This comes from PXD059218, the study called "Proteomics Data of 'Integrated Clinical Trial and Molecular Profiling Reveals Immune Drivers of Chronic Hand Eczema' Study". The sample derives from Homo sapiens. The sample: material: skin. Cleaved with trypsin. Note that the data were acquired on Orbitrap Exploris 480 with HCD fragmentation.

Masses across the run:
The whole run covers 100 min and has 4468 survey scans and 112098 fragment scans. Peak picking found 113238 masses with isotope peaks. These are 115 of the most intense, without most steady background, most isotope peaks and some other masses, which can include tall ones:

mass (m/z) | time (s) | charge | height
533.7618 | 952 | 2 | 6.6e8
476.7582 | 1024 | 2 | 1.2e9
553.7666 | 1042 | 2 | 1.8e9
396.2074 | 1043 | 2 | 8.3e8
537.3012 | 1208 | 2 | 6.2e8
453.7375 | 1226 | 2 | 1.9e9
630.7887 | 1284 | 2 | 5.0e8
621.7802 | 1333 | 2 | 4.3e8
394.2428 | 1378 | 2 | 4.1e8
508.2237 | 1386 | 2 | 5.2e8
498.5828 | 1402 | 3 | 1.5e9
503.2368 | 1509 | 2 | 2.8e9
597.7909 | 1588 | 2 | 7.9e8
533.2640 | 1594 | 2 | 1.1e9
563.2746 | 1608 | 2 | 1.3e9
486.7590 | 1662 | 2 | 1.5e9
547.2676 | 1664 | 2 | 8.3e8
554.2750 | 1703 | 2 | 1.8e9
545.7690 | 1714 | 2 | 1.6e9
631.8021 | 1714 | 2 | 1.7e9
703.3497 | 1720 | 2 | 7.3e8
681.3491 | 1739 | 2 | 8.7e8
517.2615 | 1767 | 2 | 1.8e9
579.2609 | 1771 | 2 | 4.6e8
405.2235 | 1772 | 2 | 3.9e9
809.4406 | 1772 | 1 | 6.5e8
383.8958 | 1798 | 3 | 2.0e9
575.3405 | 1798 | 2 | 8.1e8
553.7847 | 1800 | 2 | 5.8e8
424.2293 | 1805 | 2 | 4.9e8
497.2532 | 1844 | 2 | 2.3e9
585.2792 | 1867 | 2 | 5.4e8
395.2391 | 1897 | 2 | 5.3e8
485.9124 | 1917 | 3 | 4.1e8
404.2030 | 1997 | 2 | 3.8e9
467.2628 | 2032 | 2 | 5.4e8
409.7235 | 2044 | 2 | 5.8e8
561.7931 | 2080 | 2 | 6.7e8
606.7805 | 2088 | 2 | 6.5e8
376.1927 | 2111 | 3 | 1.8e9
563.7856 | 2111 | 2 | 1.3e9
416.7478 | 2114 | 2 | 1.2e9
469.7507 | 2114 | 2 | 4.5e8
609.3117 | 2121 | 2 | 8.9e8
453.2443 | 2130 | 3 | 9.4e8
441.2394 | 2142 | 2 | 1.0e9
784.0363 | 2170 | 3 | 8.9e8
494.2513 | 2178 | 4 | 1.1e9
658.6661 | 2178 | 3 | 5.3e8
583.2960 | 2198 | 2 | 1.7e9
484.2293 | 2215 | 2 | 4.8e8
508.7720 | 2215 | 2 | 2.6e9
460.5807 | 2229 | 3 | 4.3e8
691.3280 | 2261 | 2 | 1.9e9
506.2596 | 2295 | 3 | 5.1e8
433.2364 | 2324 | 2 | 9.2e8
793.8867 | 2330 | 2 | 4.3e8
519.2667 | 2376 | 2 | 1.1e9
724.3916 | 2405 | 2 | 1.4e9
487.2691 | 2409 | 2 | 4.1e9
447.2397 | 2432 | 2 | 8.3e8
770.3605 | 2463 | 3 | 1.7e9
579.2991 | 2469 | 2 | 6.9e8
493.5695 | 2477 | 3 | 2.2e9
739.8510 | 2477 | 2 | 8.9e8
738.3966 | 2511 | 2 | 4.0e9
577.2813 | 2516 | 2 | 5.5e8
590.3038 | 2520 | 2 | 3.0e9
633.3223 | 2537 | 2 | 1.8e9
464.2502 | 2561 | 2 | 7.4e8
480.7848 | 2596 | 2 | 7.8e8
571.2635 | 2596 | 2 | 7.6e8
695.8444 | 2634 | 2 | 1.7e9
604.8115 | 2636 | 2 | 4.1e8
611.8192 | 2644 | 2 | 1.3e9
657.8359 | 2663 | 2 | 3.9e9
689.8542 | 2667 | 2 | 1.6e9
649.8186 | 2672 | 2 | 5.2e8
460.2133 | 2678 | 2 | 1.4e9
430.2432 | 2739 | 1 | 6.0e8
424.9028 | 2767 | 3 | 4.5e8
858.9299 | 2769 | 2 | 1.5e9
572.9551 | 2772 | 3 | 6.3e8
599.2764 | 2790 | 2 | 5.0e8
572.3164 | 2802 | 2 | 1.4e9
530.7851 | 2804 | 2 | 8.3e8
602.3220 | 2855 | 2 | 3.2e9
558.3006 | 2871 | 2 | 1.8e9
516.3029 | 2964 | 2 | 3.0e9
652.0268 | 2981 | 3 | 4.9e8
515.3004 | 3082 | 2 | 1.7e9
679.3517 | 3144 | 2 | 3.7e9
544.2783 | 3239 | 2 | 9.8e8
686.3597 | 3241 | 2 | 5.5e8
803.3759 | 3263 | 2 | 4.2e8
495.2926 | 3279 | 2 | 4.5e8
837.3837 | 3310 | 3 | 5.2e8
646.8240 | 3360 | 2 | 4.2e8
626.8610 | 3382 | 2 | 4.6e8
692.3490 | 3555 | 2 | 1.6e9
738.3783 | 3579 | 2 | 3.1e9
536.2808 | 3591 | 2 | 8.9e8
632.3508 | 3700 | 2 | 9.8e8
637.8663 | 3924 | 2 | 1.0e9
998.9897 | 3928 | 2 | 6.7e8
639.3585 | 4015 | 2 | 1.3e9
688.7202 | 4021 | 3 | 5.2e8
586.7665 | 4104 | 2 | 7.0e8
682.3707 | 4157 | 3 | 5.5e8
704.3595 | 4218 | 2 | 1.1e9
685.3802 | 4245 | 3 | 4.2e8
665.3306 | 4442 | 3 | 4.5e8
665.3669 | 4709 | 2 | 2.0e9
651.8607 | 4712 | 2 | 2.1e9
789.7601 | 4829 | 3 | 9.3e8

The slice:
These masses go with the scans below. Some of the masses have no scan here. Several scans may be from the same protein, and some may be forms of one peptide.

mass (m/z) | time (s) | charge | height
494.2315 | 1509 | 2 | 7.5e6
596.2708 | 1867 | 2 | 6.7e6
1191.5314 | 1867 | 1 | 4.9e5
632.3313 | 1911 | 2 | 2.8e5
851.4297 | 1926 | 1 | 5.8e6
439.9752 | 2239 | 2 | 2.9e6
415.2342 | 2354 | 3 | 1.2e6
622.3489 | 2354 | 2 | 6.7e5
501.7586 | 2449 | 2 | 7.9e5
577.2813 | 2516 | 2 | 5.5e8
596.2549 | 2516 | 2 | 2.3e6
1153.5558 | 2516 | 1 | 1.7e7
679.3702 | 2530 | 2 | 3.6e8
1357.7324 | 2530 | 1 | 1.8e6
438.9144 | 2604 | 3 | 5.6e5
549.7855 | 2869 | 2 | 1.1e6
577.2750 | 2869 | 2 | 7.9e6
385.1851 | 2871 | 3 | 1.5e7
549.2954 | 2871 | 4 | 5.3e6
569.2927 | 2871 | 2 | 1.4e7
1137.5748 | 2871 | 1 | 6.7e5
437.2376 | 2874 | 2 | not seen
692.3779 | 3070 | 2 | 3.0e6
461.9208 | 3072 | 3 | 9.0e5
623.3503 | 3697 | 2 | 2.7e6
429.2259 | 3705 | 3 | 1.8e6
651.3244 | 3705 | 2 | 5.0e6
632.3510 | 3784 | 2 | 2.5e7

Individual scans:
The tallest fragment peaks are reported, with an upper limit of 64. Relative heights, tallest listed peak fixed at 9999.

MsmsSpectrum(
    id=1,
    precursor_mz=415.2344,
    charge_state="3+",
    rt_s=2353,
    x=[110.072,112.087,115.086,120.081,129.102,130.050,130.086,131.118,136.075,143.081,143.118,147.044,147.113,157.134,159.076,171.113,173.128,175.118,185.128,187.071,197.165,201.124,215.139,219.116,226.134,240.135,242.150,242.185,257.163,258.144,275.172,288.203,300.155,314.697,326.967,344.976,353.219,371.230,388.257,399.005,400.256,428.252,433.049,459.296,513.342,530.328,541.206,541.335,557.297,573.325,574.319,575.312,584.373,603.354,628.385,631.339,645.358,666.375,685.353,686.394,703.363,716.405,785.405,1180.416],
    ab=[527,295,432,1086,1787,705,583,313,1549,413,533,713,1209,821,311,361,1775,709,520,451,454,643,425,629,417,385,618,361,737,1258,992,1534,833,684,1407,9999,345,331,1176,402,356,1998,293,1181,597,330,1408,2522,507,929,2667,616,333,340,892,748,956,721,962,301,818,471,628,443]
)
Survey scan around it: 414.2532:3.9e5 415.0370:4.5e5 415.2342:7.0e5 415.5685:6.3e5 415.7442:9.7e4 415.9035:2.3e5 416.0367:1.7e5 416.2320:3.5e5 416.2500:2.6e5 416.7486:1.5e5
Interpreted peaks: 147.11 y(1), 275.17 y(2), 388.26 y(3), 459.30 y(4), 574.32 y(5), 703.36 y(6), 242.19 b(2), 371.23 b(3), 428.25 b(4), 541.34 b(5), 785.41 b(7), 129.10 y(1)-H2O, 130.09 y(1)-NH3, 257.16 y(2)-H2O, 258.14 y(2)-NH3, 557.30 y(5)-NH3, 685.35 y(6)-H2O, 353.22 b(3)-H2O, 400.26 a(4), 513.34 a(5), 300.16 int(LEG)
Best hit: KLEGLEDALQK (confidence 99%)

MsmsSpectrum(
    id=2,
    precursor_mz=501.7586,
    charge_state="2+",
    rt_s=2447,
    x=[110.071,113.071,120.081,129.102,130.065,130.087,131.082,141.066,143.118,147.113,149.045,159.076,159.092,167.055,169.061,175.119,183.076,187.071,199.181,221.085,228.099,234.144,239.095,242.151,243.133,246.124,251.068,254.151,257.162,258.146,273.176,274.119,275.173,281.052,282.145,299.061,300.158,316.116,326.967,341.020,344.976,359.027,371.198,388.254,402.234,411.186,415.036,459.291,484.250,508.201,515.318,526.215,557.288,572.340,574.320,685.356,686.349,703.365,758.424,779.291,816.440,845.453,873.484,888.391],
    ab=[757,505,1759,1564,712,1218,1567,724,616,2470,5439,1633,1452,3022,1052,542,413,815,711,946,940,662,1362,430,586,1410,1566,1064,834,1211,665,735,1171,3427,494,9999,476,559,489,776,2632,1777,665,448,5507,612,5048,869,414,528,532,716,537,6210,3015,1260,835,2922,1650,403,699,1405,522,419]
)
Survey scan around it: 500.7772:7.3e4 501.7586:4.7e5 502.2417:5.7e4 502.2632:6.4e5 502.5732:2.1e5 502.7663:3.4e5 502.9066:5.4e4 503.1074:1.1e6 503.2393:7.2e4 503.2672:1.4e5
Against scan 1, the neutral mass is about 241.18 Da lighter. The peaks in common include scan 1's y(1), y(2), y(3), y(4), y(5) and y(6). Moved by the same mass: scan 1's b(4) to 187.07 (b(2) here), b(5) to 300.16 (b(3) here).
Interpreted peaks: 147.11 y(1), 275.17 y(2), 388.25 y(3), 459.29 y(4), 574.32 y(5), 703.37 y(6), 816.44 y(7), 873.48 y(8), 187.07 b(2), 300.16 b(3), 129.10 y(1)-H2O, 130.09 y(1)-NH3, 257.16 y(2)-H2O, 258.15 y(2)-NH3, 557.29 y(5)-NH3, 685.36 y(6)-H2O, 686.35 y(6)-NH3, 169.06 b(2)-H2O, 282.15 b(3)-H2O, 411.19 b(4)-H2O, 526.22 b(5)-H2O, 159.08 a(2), 316.12 int(EDA)
Best hit: EGLEDALQK (confidence 99%)

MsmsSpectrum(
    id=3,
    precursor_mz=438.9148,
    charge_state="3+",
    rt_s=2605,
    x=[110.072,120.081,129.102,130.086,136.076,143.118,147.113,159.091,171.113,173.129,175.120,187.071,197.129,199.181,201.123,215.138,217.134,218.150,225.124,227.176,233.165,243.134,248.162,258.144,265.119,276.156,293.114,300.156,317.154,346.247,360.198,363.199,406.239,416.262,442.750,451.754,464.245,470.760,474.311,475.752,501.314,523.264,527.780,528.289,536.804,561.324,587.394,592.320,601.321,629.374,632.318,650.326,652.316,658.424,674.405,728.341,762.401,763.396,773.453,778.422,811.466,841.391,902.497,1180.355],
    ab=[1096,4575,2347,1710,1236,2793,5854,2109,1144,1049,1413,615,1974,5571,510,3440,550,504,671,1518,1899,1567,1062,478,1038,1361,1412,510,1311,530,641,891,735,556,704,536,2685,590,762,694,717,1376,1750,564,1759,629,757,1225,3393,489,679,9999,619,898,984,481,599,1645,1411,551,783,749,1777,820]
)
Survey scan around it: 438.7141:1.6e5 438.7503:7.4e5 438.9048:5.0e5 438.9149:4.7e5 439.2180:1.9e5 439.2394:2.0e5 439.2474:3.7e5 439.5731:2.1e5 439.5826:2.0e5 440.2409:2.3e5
Interpreted peaks: 147.11 y(1), 218.15 y(2), 346.25 y(3), 474.31 y(4), 587.39 y(5), 658.42 y(6), 773.45 y(7), 902.50 y(8), 451.75 y(8)²⁺, 536.80 y(10)²⁺, 601.32 y(11)²⁺, 243.13 b(2), 300.16 b(3), 728.34 b(7), 129.10 y(1)-H2O, 130.09 y(1)-NH3, 201.12 y(2)-NH3, 442.75 y(8)-H2O²⁺, 528.29 y(10)-NH3²⁺, 592.32 y(11)-H2O²⁺, 225.12 b(2)-H2O, 215.14 a(2)
Best hit: LEGLEDALQKAK (confidence 99%)

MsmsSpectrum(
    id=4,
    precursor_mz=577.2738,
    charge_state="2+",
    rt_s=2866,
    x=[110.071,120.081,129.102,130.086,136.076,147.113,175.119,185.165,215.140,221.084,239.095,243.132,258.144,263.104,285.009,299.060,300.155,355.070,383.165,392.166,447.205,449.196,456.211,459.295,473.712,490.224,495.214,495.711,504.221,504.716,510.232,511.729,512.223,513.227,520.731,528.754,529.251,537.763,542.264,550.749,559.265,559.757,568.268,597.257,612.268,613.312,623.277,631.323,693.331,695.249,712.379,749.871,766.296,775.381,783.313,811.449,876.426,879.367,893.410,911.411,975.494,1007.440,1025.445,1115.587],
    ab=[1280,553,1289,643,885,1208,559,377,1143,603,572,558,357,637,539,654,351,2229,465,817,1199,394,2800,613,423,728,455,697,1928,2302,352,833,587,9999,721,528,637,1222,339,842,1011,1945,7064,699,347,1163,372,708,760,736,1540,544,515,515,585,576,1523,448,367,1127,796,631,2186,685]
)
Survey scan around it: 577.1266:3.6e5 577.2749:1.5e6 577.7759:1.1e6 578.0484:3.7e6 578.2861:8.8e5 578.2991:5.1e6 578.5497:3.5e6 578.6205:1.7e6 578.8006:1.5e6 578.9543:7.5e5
Against scan 1, this peptide measures about 90.15 Da lighter. The peaks in common include scan 1's y(1) and y(4). Moved by the same mass: that scan's b(7) to 695.25 (b(6) here).
Interpreted peaks: 147.11 y(1), 459.30 y(4), 911.41 y(8), 456.21 y(8)²⁺, 520.73 y(9)²⁺, 243.13 b(2), 300.16 b(3), 695.25 b(6), 766.30 b(7), 879.37 b(8), 1007.44 b(9), 129.10 y(1)-H2O, 130.09 y(1)-NH3, 258.14 y(2)-NH3, 893.41 y(8)-H2O, 447.21 y(8)-H2O²⁺, 511.73 y(9)-H2O²⁺, 512.22 y(9)-NH3²⁺, 215.14 a(2), 568.27 prec-H2O²⁺
Best hit: LEGLEDALQK, carrying a calcium ion in place of two protons (+37.947 Da) at an undetermined site (confidence 90%)

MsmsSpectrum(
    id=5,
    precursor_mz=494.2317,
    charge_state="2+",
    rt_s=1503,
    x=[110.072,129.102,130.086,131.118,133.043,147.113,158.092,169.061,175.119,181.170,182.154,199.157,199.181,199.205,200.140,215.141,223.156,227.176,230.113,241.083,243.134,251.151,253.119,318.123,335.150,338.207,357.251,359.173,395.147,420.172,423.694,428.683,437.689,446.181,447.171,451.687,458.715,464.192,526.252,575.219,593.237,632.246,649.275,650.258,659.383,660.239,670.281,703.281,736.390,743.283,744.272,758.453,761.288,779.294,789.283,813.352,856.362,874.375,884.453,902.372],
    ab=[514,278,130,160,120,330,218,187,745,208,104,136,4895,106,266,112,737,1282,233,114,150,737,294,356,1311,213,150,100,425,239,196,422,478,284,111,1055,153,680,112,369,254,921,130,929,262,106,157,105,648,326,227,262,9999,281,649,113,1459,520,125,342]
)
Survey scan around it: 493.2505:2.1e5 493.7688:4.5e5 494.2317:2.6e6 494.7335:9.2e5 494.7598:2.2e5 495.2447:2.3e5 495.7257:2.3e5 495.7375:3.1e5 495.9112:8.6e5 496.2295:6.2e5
Interpreted peaks: 175.12 y(1), 335.15 y(2), 464.19 y(3), 593.24 y(4), 650.26 y(5), 761.29 y(6), 874.38 y(7), 437.69 y(7)²⁺, 227.18 b(2), 338.21 b(3), 813.35 b(7), 158.09 y(1)-NH3, 318.12 y(2)-NH3, 446.18 y(3)-H2O, 447.17 y(3)-NH3, 575.22 y(4)-H2O, 632.25 y(5)-H2O, 743.28 y(6)-H2O, 744.27 y(6)-NH3, 856.36 y(7)-H2O, 428.68 y(7)-H2O²⁺, 199.18 a(2), 169.06 int(E(-18.01)G), 133.04 C(cam) immonium
Best hit: LLE(-18.01)GEEC(+57.02)R (confidence 85%)

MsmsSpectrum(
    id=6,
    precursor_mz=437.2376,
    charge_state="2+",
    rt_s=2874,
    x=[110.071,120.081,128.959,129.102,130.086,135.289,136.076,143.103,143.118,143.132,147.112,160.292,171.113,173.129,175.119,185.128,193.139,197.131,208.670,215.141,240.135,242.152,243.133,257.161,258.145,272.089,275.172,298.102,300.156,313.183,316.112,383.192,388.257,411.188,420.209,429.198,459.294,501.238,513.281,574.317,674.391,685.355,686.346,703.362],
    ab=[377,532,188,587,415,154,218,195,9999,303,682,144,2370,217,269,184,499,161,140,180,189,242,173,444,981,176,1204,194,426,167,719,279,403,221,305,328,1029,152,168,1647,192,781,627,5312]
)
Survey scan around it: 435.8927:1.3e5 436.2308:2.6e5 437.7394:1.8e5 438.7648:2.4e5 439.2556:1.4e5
Compared with scan 2, this peptide measures about 129.04 Da lighter. Shared peaks include scan 2's y(1), y(2), y(3), y(4), y(5) and y(6). Moved by the same mass: scan 2's b(3) to 171.11 (b(2) here).
Interpreted peaks: 147.11 y(1), 275.17 y(2), 388.26 y(3), 459.29 y(4), 574.32 y(5), 703.36 y(6), 171.11 b(2), 300.16 b(3), 129.10 y(1)-H2O, 130.09 y(1)-NH3, 257.16 y(2)-H2O, 258.15 y(2)-NH3, 685.36 y(6)-H2O, 686.35 y(6)-NH3, 143.12 a(2), 185.13 int(AL), 215.14 int(LE-CO), 242.15 int(LQ), 243.13 int(LE), 298.10 int(EDA-H2O), 316.11 int(EDA), 429.20 int(LEDA)
Best hit: GLEDALQK (confidence 99%)

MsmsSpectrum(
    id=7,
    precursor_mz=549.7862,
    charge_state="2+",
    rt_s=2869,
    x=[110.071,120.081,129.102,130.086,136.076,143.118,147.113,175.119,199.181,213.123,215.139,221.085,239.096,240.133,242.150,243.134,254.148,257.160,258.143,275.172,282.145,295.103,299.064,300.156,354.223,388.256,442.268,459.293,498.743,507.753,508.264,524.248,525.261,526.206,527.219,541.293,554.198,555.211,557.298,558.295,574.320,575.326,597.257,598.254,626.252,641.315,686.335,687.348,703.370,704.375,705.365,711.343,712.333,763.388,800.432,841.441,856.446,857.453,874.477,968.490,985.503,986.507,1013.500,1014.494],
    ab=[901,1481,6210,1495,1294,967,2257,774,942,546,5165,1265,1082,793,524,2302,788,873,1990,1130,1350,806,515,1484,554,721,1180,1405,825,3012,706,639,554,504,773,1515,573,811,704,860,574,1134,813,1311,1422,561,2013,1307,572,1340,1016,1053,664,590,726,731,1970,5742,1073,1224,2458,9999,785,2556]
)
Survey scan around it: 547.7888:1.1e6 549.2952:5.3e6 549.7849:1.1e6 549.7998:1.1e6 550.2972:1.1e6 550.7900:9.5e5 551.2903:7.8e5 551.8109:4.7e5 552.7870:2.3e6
Interpreted peaks: none made
Best hit: none found

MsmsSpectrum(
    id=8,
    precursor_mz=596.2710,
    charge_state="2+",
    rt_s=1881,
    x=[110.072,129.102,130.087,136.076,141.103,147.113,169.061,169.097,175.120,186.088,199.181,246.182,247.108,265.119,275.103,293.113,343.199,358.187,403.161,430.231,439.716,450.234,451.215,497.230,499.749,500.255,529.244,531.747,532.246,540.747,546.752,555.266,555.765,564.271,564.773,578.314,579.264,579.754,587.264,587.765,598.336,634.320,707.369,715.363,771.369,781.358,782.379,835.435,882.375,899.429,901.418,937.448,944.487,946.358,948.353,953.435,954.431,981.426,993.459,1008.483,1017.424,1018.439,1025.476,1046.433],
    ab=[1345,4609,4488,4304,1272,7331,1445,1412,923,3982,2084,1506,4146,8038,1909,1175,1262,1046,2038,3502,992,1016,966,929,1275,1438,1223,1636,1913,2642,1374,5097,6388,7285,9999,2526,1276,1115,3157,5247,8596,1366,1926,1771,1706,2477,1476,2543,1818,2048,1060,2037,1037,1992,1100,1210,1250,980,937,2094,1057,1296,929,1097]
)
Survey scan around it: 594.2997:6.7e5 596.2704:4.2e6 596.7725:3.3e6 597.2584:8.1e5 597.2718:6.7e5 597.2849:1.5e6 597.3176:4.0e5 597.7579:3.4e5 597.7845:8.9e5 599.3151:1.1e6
Interpreted peaks: 147.11 y(1), 246.18 y(2), 771.37 y(6), 899.43 y(7), 531.75 y(8)²⁺, 293.11 b(2), 946.36 b(7), 129.10 y(1)-H2O, 130.09 y(1)-NH3, 343.20 y(3)-NH3, 707.37 y(6)-CH4SO, 835.44 y(7)-CH4SO, 499.75 y(8)-CH4SO²⁺, 275.10 b(2)-H2O, 403.16 b(3)-H2O, 981.43 b(8)-CH4SO, 265.12 a(2), 564.27 prec-CH4SO²⁺, 587.26 prec-H2O²⁺, 136.08 Y immonium, 500.26 y(8)-CH4SO²⁺ M+1, 532.25 y(8)²⁺ M+1, 564.77 prec-CH4SO²⁺ M+1
Best hit: EYQELM(+15.99)NVK with a sodium ion in place of a proton (+21.982 Da) (unlocalised) (confidence 90%)

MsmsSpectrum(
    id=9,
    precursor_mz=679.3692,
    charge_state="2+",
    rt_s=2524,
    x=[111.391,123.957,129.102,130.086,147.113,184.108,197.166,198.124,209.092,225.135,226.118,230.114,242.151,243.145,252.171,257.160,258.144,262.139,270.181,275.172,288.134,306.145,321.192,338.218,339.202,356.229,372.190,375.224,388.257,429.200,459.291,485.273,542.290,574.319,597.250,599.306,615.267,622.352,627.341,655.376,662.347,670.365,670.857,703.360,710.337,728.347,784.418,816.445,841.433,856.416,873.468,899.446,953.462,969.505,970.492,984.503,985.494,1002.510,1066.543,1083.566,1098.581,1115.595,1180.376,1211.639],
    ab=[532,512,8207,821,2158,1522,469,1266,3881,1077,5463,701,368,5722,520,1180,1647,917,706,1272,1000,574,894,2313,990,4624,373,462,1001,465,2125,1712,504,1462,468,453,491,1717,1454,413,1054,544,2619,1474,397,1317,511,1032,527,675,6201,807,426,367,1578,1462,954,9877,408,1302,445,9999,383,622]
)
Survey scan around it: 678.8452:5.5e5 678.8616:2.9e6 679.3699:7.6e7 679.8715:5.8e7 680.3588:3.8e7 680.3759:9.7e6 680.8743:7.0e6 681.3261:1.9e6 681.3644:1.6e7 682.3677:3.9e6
Against scan 1, this peptide measures about 114.04 Da heavier. Shared peaks include that scan's y(1), y(2), y(3), y(4), y(5) and y(6). Moved by the same mass: that scan's b(2) to 356.23 (b(3) here), b(3) to 485.27 (b(4) here), b(4) to 542.29 (b(5) here), b(5) to 655.38 (b(6) here), b(7) to 899.45 (b(8) here).
Interpreted peaks: 147.11 y(1), 275.17 y(2), 388.26 y(3), 459.29 y(4), 574.32 y(5), 703.36 y(6), 816.45 y(7), 873.47 y(8), 1002.51 y(9), 1115.60 y(10), 622.35 y(11)²⁺, 243.15 b(2), 356.23 b(3), 485.27 b(4), 542.29 b(5), 655.38 b(6), 784.42 b(7), 899.45 b(8), 970.49 b(9), 1083.57 b(10), 1211.64 b(11), 129.10 y(1)-H2O, 130.09 y(1)-NH3, 257.16 y(2)-H2O, 258.14 y(2)-NH3, 984.50 y(9)-H2O, 985.49 y(9)-NH3, 225.14 b(2)-H2O, 226.12 b(2)-NH3, 338.22 b(3)-H2O, 339.20 b(3)-NH3, 953.46 b(9)-NH3, 1066.54 b(10)-NH3, 670.37 prec-H2O²⁺, 670.86 prec-NH3²⁺, 242.15 int(LQ), 429.20 int(EGLE)
Best hit: NKLEGLEDALQK (confidence 99%)

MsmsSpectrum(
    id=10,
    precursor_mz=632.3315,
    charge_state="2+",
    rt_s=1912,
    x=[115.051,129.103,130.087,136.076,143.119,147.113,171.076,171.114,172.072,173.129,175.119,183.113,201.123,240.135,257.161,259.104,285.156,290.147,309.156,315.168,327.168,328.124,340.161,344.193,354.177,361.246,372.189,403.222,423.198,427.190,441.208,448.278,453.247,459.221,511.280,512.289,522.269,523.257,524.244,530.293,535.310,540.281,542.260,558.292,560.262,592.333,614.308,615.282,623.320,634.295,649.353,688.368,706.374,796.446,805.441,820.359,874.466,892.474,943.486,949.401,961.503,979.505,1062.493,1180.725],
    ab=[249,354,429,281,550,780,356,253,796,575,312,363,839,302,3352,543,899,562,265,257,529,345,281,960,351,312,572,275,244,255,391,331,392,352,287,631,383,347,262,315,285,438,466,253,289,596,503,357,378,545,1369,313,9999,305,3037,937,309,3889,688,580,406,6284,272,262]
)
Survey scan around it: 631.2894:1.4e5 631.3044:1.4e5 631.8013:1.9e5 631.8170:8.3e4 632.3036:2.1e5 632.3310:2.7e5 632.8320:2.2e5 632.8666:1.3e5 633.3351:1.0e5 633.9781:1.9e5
Interpreted peaks: 147.11 y(1), 361.25 y(3), 448.28 y(4), 535.31 y(5), 592.33 y(6), 649.35 y(7), 706.37 y(8), 805.44 y(9), 403.22 y(9)²⁺, 892.47 y(10), 979.51 y(11), 115.05 b(2), 172.07 b(3), 285.16 b(4), 372.19 b(5), 459.22 b(6), 558.29 b(7), 129.10 y(1)-H2O, 130.09 y(1)-NH3, 688.37 y(8)-H2O, 874.47 y(10)-H2O, 961.50 y(11)-H2O, 354.18 b(5)-H2O, 441.21 b(6)-H2O, 540.28 b(7)-H2O, 257.16 a(4), 344.19 a(5), 530.29 a(7), 623.32 prec-H2O²⁺, 143.12 int(GL-CO), 171.11 int(GL), 173.13 int(LS-CO), 183.11 int(LS-H2O), 201.12 int(LS), 259.10 int(GGGS), 315.17 int(GGLS)
Best hit: GGGLSSVGGGSSTIK (confidence 99%)

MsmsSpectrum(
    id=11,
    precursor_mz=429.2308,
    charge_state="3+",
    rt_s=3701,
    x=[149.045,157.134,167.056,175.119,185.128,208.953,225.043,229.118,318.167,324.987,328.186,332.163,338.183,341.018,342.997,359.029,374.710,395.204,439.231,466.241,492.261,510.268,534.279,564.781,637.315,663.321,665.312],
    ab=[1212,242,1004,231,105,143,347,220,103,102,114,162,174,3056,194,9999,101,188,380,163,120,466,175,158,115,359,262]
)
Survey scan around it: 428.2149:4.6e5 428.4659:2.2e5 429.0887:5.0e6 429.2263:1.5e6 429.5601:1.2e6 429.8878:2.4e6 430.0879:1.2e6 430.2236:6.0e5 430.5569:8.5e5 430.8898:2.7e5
Interpreted peaks: 175.12 y(1), 338.18 y(2), 439.23 y(3), 510.27 y(4), 185.13 b(2), 492.26 y(4)-H2O, 157.13 a(2)
Best hit: LALDVEIATYR + a sodium ion in place of a proton (+21.982 Da) (site open) (confidence 40%)

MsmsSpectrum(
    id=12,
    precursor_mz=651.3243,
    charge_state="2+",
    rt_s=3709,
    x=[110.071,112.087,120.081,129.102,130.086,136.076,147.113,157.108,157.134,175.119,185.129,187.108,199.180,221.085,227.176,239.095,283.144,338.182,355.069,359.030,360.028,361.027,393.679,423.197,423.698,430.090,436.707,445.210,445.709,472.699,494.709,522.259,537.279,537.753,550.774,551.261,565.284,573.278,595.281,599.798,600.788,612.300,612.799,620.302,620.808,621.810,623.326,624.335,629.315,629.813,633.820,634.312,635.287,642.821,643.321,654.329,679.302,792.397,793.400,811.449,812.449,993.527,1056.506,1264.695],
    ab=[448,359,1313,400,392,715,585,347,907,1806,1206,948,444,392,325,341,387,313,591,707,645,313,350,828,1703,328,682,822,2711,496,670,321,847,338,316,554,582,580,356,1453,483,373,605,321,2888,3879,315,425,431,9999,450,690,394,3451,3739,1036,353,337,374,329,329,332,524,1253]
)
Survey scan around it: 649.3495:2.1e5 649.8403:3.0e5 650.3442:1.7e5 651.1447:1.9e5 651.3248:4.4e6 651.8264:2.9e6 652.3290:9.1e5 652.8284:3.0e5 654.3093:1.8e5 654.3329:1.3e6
Interpreted peaks: 175.12 y(1), 338.18 y(2), 185.13 b(2), 679.30 b(6), 157.11 y(1)-H2O, 157.13 a(2), 642.82 prec-NH3²⁺, 112.09 R-NH3 immonium, 136.08 Y immonium, 643.32 prec-NH3²⁺ M+1
Best hit: LALDVEIATYR and a calcium ion in place of two protons (+37.947 Da), position not fixed by the fragments (confidence 40%)

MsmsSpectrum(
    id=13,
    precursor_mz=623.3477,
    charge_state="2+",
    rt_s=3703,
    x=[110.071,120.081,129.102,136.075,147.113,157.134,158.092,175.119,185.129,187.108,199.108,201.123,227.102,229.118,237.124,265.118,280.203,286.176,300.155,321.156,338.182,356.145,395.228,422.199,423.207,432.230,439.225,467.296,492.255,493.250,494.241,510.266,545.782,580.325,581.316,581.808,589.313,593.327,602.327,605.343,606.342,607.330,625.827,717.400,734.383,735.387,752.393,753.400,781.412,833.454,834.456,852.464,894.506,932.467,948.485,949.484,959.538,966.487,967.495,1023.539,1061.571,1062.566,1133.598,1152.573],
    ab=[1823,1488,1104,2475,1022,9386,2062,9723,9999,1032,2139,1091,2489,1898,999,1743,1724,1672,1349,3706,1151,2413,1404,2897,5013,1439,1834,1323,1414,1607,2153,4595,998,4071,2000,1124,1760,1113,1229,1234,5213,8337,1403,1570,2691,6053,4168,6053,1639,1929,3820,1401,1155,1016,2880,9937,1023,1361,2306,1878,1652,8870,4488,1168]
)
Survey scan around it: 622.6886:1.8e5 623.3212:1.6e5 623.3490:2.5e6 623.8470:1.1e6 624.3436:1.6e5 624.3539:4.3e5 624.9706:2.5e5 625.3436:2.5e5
Interpreted peaks: 175.12 y(1), 338.18 y(2), 439.23 y(3), 510.27 y(4), 752.39 y(6), 948.49 y(8), 1061.57 y(9), 185.13 b(2), 395.23 b(4), 158.09 y(1)-NH3, 321.16 y(2)-NH3, 422.20 y(3)-NH3, 492.26 y(4)-H2O, 605.34 y(5)-H2O, 734.38 y(6)-H2O, 833.45 y(7)-H2O, 280.20 b(3)-H2O, 157.13 a(2), 286.18 int(IAT), 136.08 Y immonium
Best hit: LALD(-18.01)VEIATYR (confidence 40%) or LALDVEIAT(-18.01)YR (confidence 10%) or LALDVE(-18.01)IATYR (confidence 10%)

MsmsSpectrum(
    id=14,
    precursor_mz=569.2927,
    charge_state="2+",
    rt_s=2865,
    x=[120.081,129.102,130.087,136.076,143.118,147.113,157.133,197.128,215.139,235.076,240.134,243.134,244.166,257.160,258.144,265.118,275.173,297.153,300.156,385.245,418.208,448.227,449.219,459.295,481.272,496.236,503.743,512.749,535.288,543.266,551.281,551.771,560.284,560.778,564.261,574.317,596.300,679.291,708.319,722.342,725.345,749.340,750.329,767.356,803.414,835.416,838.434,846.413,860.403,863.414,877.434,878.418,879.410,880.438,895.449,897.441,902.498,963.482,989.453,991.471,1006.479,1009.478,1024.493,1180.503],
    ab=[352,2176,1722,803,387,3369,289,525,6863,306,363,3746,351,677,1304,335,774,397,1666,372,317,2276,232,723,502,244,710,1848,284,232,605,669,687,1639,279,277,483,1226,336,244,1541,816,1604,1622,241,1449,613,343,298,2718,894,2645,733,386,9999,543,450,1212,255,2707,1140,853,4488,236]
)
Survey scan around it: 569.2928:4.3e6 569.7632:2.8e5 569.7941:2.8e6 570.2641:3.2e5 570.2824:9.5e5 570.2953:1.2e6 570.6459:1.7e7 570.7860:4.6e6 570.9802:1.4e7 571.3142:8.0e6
Relative to scan 4, the neutral mass is about 15.96 Da lighter. Recurring here: that scan's b(2), b(3), y(1) and y(4). Moved by the same mass: scan 4's b(6) to 679.29, b(7) to 750.33, b(8) to 863.41, b(9) to 991.47, y(8) to 895.45.
Interpreted peaks: 147.11 y(1), 275.17 y(2), 459.30 y(4), 574.32 y(5), 725.35 y(6), 838.43 y(7), 895.45 y(8), 448.23 y(8)²⁺, 1024.49 y(9), 512.75 y(9)²⁺, 243.13 b(2), 300.16 b(3), 564.26 b(5), 679.29 b(6), 750.33 b(7), 863.41 b(8), 991.47 b(9), 129.10 y(1)-H2O, 130.09 y(1)-NH3, 257.16 y(2)-H2O, 258.14 y(2)-NH3, 708.32 y(6)-NH3, 877.43 y(8)-H2O, 878.42 y(8)-NH3, 1006.48 y(9)-H2O, 503.74 y(9)-H2O²⁺, 215.14 a(2), 835.42 a(8), 963.48 a(9), 560.28 prec-H2O²⁺, 560.78 prec-NH3²⁺, 265.12 int(LE(+21.98))
Best hit: LEGLEDALQK and a sodium ion in place of a proton (+21.982 Da), position not fixed by the fragments (confidence 90%)

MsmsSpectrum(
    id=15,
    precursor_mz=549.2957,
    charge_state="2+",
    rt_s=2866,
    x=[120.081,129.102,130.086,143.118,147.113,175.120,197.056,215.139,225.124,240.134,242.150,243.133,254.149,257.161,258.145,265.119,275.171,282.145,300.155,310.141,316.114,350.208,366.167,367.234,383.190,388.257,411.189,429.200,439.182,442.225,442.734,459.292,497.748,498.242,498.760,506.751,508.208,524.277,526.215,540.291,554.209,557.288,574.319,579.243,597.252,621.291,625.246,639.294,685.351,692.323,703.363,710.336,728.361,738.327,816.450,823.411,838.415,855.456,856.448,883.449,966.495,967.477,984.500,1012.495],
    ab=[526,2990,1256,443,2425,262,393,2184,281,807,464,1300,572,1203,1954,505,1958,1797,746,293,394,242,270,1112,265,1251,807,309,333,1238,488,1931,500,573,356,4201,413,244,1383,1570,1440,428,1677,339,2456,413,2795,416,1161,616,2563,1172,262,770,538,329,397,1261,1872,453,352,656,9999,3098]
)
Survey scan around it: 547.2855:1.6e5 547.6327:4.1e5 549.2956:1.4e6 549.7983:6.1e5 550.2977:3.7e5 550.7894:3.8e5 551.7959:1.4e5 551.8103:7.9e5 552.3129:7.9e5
Interpreted peaks: none made
Best hit: unknown

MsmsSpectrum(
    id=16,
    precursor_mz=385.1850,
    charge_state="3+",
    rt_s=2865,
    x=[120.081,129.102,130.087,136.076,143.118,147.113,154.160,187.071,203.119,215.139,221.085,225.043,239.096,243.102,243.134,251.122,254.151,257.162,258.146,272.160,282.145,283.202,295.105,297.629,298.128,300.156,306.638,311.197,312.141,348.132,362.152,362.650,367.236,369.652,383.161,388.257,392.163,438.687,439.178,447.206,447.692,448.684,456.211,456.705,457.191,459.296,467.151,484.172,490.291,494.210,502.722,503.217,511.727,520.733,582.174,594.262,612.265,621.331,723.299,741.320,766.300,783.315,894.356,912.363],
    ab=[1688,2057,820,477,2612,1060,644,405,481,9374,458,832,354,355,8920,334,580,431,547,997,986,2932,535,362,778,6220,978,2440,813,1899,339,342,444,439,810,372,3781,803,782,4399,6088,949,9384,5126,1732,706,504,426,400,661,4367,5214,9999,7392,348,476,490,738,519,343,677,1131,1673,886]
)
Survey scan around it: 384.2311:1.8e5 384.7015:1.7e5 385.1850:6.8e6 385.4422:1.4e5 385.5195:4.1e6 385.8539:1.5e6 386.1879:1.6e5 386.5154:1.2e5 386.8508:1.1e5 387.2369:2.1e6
The same neutral mass as scan 4, at another charge and at about the same time. A modification may sit on another residue here, which would move the fragments between the two sites. The peaks in common include scan 4's b(2), b(3), b(7), y(1), y(4), y(8)²⁺ and y(9)²⁺.
Interpreted peaks: 147.11 y(1), 388.26 y(3), 459.30 y(4), 612.27 y(5), 306.64 y(5)²⁺, 741.32 y(6), 456.21 y(8)²⁺, 520.73 y(9)²⁺, 243.13 b(2), 300.16 b(3), 766.30 b(7), 129.10 y(1)-H2O, 130.09 y(1)-NH3, 257.16 y(2)-H2O, 258.15 y(2)-NH3, 594.26 y(5)-H2O, 297.63 y(5)-H2O²⁺, 298.13 y(5)-NH3²⁺, 723.30 y(6)-H2O, 362.15 y(6)-H2O²⁺, 362.65 y(6)-NH3²⁺, 447.21 y(8)-H2O²⁺, 447.69 y(8)-NH3²⁺, 511.73 y(9)-H2O²⁺, 282.15 b(3)-H2O, 215.14 a(2), 272.16 a(3), 187.07 int(EG)
Best hit: LEGLEDALQK plus a calcium ion in place of two protons (+37.947 Da), site not determined (confidence 90%)

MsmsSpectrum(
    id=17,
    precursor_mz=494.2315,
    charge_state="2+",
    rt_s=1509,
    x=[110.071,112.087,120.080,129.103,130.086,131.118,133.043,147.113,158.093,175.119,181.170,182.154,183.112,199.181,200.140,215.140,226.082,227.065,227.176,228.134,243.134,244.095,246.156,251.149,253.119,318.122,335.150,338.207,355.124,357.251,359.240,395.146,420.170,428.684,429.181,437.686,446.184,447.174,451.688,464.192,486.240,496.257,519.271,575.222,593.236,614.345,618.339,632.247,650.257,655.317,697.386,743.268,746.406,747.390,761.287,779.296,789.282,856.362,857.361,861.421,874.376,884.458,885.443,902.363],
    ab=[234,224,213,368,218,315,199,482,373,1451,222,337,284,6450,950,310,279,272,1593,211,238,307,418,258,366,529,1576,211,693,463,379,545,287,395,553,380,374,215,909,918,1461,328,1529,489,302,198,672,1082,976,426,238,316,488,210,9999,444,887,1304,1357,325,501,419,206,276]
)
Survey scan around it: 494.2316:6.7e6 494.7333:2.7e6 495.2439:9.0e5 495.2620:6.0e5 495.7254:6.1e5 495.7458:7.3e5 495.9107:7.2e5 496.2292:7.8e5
The same precursor as scan 5 and at about the same time. Shared peaks include scan 5's y(1), y(2), y(3), y(4), y(5), y(6), y(7) and y(7)²⁺.
Interpreted peaks: 175.12 y(1), 335.15 y(2), 464.19 y(3), 593.24 y(4), 650.26 y(5), 761.29 y(6), 874.38 y(7), 437.69 y(7)²⁺, 227.18 b(2), 338.21 b(3), 158.09 y(1)-NH3, 318.12 y(2)-NH3, 446.18 y(3)-H2O, 575.22 y(4)-H2O, 632.25 y(5)-H2O, 856.36 y(7)-H2O, 428.68 y(7)-H2O²⁺, 429.18 y(7)-NH3²⁺, 199.18 a(2), 112.09 R-NH3 immonium, 133.04 C(cam) immonium, 857.36 y(7)-H2O M+1
Best hit: LLE(-18.01)GEEC(+57.02)R (confidence 85%)

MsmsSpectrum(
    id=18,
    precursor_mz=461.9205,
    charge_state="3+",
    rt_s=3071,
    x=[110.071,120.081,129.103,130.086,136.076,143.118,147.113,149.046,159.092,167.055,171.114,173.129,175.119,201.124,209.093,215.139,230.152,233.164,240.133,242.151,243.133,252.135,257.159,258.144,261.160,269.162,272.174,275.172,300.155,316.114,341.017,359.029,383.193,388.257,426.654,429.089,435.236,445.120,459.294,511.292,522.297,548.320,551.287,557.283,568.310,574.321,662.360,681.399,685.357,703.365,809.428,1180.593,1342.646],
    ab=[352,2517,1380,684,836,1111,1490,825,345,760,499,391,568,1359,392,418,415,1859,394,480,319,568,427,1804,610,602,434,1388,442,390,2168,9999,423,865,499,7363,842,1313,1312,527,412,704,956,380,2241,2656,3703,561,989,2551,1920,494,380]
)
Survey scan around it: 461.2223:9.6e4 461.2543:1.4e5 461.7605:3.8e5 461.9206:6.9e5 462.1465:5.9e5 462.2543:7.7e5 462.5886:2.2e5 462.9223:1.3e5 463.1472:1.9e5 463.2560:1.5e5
Against scan 9, this peptide measures about 26.02 Da heavier. Recurring here: that scan's y(1), y(2), y(3), y(4), y(5) and y(6). Shifted by that mass: that scan's b(2) to 269.16, b(4) to 511.29, b(5) to 568.31, b(6) to 681.40.
Interpreted peaks: 147.11 y(1), 275.17 y(2), 388.26 y(3), 459.29 y(4), 230.15 y(4)²⁺, 574.32 y(5), 703.37 y(6), 269.16 b(2), 511.29 b(4), 568.31 b(5), 681.40 b(6), 129.10 y(1)-H2O, 130.09 y(1)-NH3, 257.16 y(2)-H2O, 258.14 y(2)-NH3, 685.36 y(6)-H2O, 252.14 b(2)-NH3, 551.29 b(5)-NH3, 300.16 int(LEG), 316.11 int(EDA)
Best hit: (+26.02)-NKLEGLEDALQK (confidence 85%)

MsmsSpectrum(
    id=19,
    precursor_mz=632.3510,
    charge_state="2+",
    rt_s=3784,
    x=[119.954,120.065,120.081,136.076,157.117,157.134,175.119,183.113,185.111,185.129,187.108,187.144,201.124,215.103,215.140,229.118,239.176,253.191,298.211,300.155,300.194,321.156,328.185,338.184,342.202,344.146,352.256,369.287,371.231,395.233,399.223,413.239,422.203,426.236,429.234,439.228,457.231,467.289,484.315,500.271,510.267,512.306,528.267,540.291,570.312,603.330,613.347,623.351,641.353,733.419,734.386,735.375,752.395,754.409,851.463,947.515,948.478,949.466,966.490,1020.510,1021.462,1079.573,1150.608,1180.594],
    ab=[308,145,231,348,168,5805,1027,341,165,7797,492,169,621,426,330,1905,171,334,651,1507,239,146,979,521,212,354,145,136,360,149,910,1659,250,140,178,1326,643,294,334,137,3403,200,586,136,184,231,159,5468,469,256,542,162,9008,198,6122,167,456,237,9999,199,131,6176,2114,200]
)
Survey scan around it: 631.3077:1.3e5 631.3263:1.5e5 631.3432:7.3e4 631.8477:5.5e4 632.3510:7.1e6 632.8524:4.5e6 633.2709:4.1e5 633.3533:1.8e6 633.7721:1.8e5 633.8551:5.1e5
Interpreted peaks: 175.12 y(1), 338.18 y(2), 439.23 y(3), 510.27 y(4), 623.35 y(5), 752.40 y(6), 851.46 y(7), 426.24 y(7)²⁺, 966.49 y(8), 1079.57 y(9), 540.29 y(9)²⁺, 1150.61 y(10), 185.13 b(2), 298.21 b(3), 413.24 b(4), 512.31 b(5), 641.35 b(6), 321.16 y(2)-NH3, 422.20 y(3)-NH3, 734.39 y(6)-H2O, 948.48 y(8)-H2O, 949.47 y(8)-NH3, 395.23 b(4)-H2O, 157.13 a(2), 484.32 a(5), 187.11 int(DV-CO), 201.12 int(LD-CO), 215.10 int(DV), 229.12 int(LD), 300.16 int(ALD), 328.19 int(LDV), 342.20 int(VEI), 344.15 int(DVE), 399.22 int(ALDV), 457.23 int(LDVE), 136.08 Y immonium
Best hit: LALDVEIATYR (confidence 99%)

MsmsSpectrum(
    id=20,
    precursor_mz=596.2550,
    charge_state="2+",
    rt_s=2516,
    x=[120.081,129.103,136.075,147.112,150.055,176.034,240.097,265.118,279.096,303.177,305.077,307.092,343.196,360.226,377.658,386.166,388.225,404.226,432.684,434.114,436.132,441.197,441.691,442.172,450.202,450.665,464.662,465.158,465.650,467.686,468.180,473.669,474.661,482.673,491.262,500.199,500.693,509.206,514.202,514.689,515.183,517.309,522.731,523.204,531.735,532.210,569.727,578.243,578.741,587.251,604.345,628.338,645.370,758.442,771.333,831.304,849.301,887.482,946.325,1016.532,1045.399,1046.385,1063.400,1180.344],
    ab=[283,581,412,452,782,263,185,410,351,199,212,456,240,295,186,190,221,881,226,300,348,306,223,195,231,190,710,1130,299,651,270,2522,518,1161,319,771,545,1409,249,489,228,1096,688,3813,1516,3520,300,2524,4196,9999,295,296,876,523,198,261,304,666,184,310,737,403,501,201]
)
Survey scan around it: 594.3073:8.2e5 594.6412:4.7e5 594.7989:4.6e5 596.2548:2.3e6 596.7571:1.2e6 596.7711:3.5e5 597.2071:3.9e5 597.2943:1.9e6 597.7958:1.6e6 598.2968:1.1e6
Interpreted peaks: 147.11 y(1), 360.23 y(3), 491.26 y(4), 604.35 y(5), 771.33 y(6), 386.17 y(6)²⁺, 450.20 y(7)²⁺, 531.74 y(8)²⁺, 946.33 b(7), 1045.40 b(8), 129.10 y(1)-H2O, 343.20 y(3)-NH3, 377.66 y(6)-NH3²⁺, 441.20 y(7)-H2O²⁺, 441.69 y(7)-NH3²⁺, 522.73 y(8)-H2O²⁺, 265.12 a(2), 587.25 prec-H2O²⁺, 136.08 Y immonium
Best hit: EYQELMNVK, carrying a calcium ion in place of two protons (+37.947 Da) at an undetermined site (confidence 75%)

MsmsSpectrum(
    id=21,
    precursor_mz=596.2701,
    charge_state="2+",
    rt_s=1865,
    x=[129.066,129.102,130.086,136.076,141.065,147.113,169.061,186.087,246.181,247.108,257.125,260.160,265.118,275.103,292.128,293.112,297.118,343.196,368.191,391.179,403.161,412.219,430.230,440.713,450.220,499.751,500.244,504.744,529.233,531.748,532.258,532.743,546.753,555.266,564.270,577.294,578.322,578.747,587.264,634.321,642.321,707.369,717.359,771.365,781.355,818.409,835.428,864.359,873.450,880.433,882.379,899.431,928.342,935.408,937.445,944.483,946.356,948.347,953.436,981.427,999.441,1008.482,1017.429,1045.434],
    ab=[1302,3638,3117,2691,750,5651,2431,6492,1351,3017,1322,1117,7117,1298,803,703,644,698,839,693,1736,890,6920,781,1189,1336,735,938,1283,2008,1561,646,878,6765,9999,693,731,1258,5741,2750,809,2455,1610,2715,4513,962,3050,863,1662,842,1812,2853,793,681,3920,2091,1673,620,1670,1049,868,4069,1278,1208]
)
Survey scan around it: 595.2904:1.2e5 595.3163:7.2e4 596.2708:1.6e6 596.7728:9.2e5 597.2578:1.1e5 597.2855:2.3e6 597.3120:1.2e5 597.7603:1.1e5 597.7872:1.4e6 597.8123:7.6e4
Same neutral mass and time as scan 8, whose b(2), b(7), y(2), y(6), y(7) and y(8)²⁺ are here too. So it is probably the same peptide, although on its own this scan gives no match.
Interpreted peaks: none made
Best hit: unassigned

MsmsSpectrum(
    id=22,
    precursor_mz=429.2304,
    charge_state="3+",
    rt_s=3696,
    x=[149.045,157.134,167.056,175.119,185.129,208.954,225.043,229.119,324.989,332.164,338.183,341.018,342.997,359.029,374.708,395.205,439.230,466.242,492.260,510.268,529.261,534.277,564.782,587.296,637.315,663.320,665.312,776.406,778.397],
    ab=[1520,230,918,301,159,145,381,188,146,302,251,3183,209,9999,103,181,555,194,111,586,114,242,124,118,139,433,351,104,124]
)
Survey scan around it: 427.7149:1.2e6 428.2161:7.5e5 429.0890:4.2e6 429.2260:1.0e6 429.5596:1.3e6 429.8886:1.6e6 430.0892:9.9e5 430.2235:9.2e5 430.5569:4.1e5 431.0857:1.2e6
Interpreted peaks: 175.12 y(1), 338.18 y(2), 439.23 y(3), 510.27 y(4), 185.13 b(2), 492.26 y(4)-H2O, 157.13 a(2)
Best hit: LALDVEIATYR with a sodium ion in place of a proton (+21.982 Da) (unlocalised) (confidence 40%)

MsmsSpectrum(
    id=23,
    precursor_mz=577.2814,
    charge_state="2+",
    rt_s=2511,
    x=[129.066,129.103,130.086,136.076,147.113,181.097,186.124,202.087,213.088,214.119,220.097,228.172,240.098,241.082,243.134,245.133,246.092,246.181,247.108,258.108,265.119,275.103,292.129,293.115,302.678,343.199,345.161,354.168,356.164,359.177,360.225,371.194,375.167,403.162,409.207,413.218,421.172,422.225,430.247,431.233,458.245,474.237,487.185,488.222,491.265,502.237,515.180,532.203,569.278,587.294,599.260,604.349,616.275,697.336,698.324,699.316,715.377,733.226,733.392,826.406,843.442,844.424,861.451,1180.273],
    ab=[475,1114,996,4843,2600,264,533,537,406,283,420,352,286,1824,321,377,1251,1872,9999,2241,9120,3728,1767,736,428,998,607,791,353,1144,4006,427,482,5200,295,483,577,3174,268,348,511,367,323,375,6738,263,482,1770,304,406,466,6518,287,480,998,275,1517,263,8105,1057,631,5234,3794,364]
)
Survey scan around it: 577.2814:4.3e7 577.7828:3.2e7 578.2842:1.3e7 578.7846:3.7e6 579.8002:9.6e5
Relative to scan 8, the neutral mass is about 37.98 Da lighter. The peaks in common include that scan's b(2), y(1) and y(2). Moved by the same mass: that scan's y(6) to 733.39, y(7) to 861.45.
Interpreted peaks: 147.11 y(1), 246.18 y(2), 360.23 y(3), 491.27 y(4), 604.35 y(5), 302.68 y(5)²⁺, 733.39 y(6), 861.45 y(7), 431.23 y(7)²⁺, 293.12 b(2), 421.17 b(3), 129.10 y(1)-H2O, 130.09 y(1)-NH3, 228.17 y(2)-H2O, 343.20 y(3)-NH3, 474.24 y(4)-NH3, 715.38 y(6)-H2O, 843.44 y(7)-H2O, 844.42 y(7)-NH3, 422.23 y(7)-H2O²⁺, 275.10 b(2)-H2O, 403.16 b(3)-H2O, 532.20 b(4)-H2O, 265.12 a(2), 186.12 int(NV-CO), 214.12 int(NV), 240.10 int(QE-H2O), 243.13 int(EL), 245.13 int(LM), 246.09 int(MN), 258.11 int(QE), 292.13 int(YQ), 345.16 int(MNV), 359.18 int(LMN), 371.19 int(QEL), 458.25 int(LMNV), 502.24 int(QELM), 136.08 Y immonium
Best hit: EYQELMNVK (confidence 99%)

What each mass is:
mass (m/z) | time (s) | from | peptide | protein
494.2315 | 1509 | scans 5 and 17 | LLE(-18.01)GEEC(+57.02)R | KRT6A (or a close relative)
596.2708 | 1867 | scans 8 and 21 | EYQELM(+15.99)NVK + a sodium ion in place of a proton (+21.982 Da) (site open) | KRT6A (or a close relative)
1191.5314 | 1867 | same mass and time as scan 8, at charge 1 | EYQELM(+15.99)NVK + a sodium ion in place of a proton (+21.982 Da) (site open) | KRT6A (or a close relative)
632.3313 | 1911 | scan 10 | GGGLSSVGGGSSTIK | KRT6A (or a close relative)
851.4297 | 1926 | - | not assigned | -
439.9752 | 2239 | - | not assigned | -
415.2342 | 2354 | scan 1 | KLEGLEDALQK | KRT6A (or a close relative)
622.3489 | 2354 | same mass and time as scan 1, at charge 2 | KLEGLEDALQK | KRT6A (or a close relative)
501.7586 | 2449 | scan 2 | EGLEDALQK | KRT6A (or a close relative)
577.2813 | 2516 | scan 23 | EYQELMNVK | KRT6A (or a close relative)
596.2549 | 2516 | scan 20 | EYQELMNVK and a calcium ion in place of two protons (+37.947 Da), position not fixed by the fragments (uncertain) | KRT6A (or a close relative), if the peptide is right
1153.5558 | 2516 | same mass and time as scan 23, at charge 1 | EYQELMNVK | KRT6A (or a close relative)
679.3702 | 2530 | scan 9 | NKLEGLEDALQK | KRT6A (or a close relative)
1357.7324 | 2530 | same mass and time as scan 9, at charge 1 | NKLEGLEDALQK | KRT6A (or a close relative)
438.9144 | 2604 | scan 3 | LEGLEDALQKAK | KRT6A (or a close relative)
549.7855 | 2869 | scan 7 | not assigned | -
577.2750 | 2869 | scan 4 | LEGLEDALQK with a calcium ion in place of two protons (+37.947 Da) (unlocalised) | KRT6A (or a close relative)
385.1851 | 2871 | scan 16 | LEGLEDALQK with a calcium ion in place of two protons (+37.947 Da) (unlocalised) | KRT6A (or a close relative)
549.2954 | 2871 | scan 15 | not assigned | -
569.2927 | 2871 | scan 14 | LEGLEDALQK, carrying a sodium ion in place of a proton (+21.982 Da) at an undetermined site | KRT6A (or a close relative)
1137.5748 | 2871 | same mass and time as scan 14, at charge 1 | LEGLEDALQK + a sodium ion in place of a proton (+21.982 Da) (site open) | KRT6A (or a close relative)
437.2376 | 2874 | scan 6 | GLEDALQK | KRT6A (or a close relative)
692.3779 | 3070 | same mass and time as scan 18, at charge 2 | (+26.02)-NKLEGLEDALQK | KRT6A (or a close relative)
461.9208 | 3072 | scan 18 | (+26.02)-NKLEGLEDALQK | KRT6A (or a close relative)
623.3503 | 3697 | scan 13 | LALD(-18.01)VEIATYR (only a guess) | KRT6A (or a close relative), if the peptide is right
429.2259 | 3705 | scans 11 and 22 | LALDVEIATYR with a sodium ion in place of a proton (+21.982 Da) (unlocalised) (only a guess) | KRT6A (or a close relative), if the peptide is right
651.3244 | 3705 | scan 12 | LALDVEIATYR and a calcium ion in place of two protons (+37.947 Da), position not fixed by the fragments (only a guess) | KRT6A (or a close relative), if the peptide is right
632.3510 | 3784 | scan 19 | LALDVEIATYR | KRT6A (or a close relative)

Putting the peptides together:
- Scans 1, 2, 3, 4, 5, 6, 8, 9, 10, 14, 16, 17, 18, 19 and 23: 10 peptides of Keratin, type II cytoskeletal 6A (KRT6A, P02538). These scans cover residues 425-438, 447-466, 468-475 and 536-550 of its 564 residues. Each could also come from a close relative. Scans 11, 12, 13, 20 and 22 may belong here too.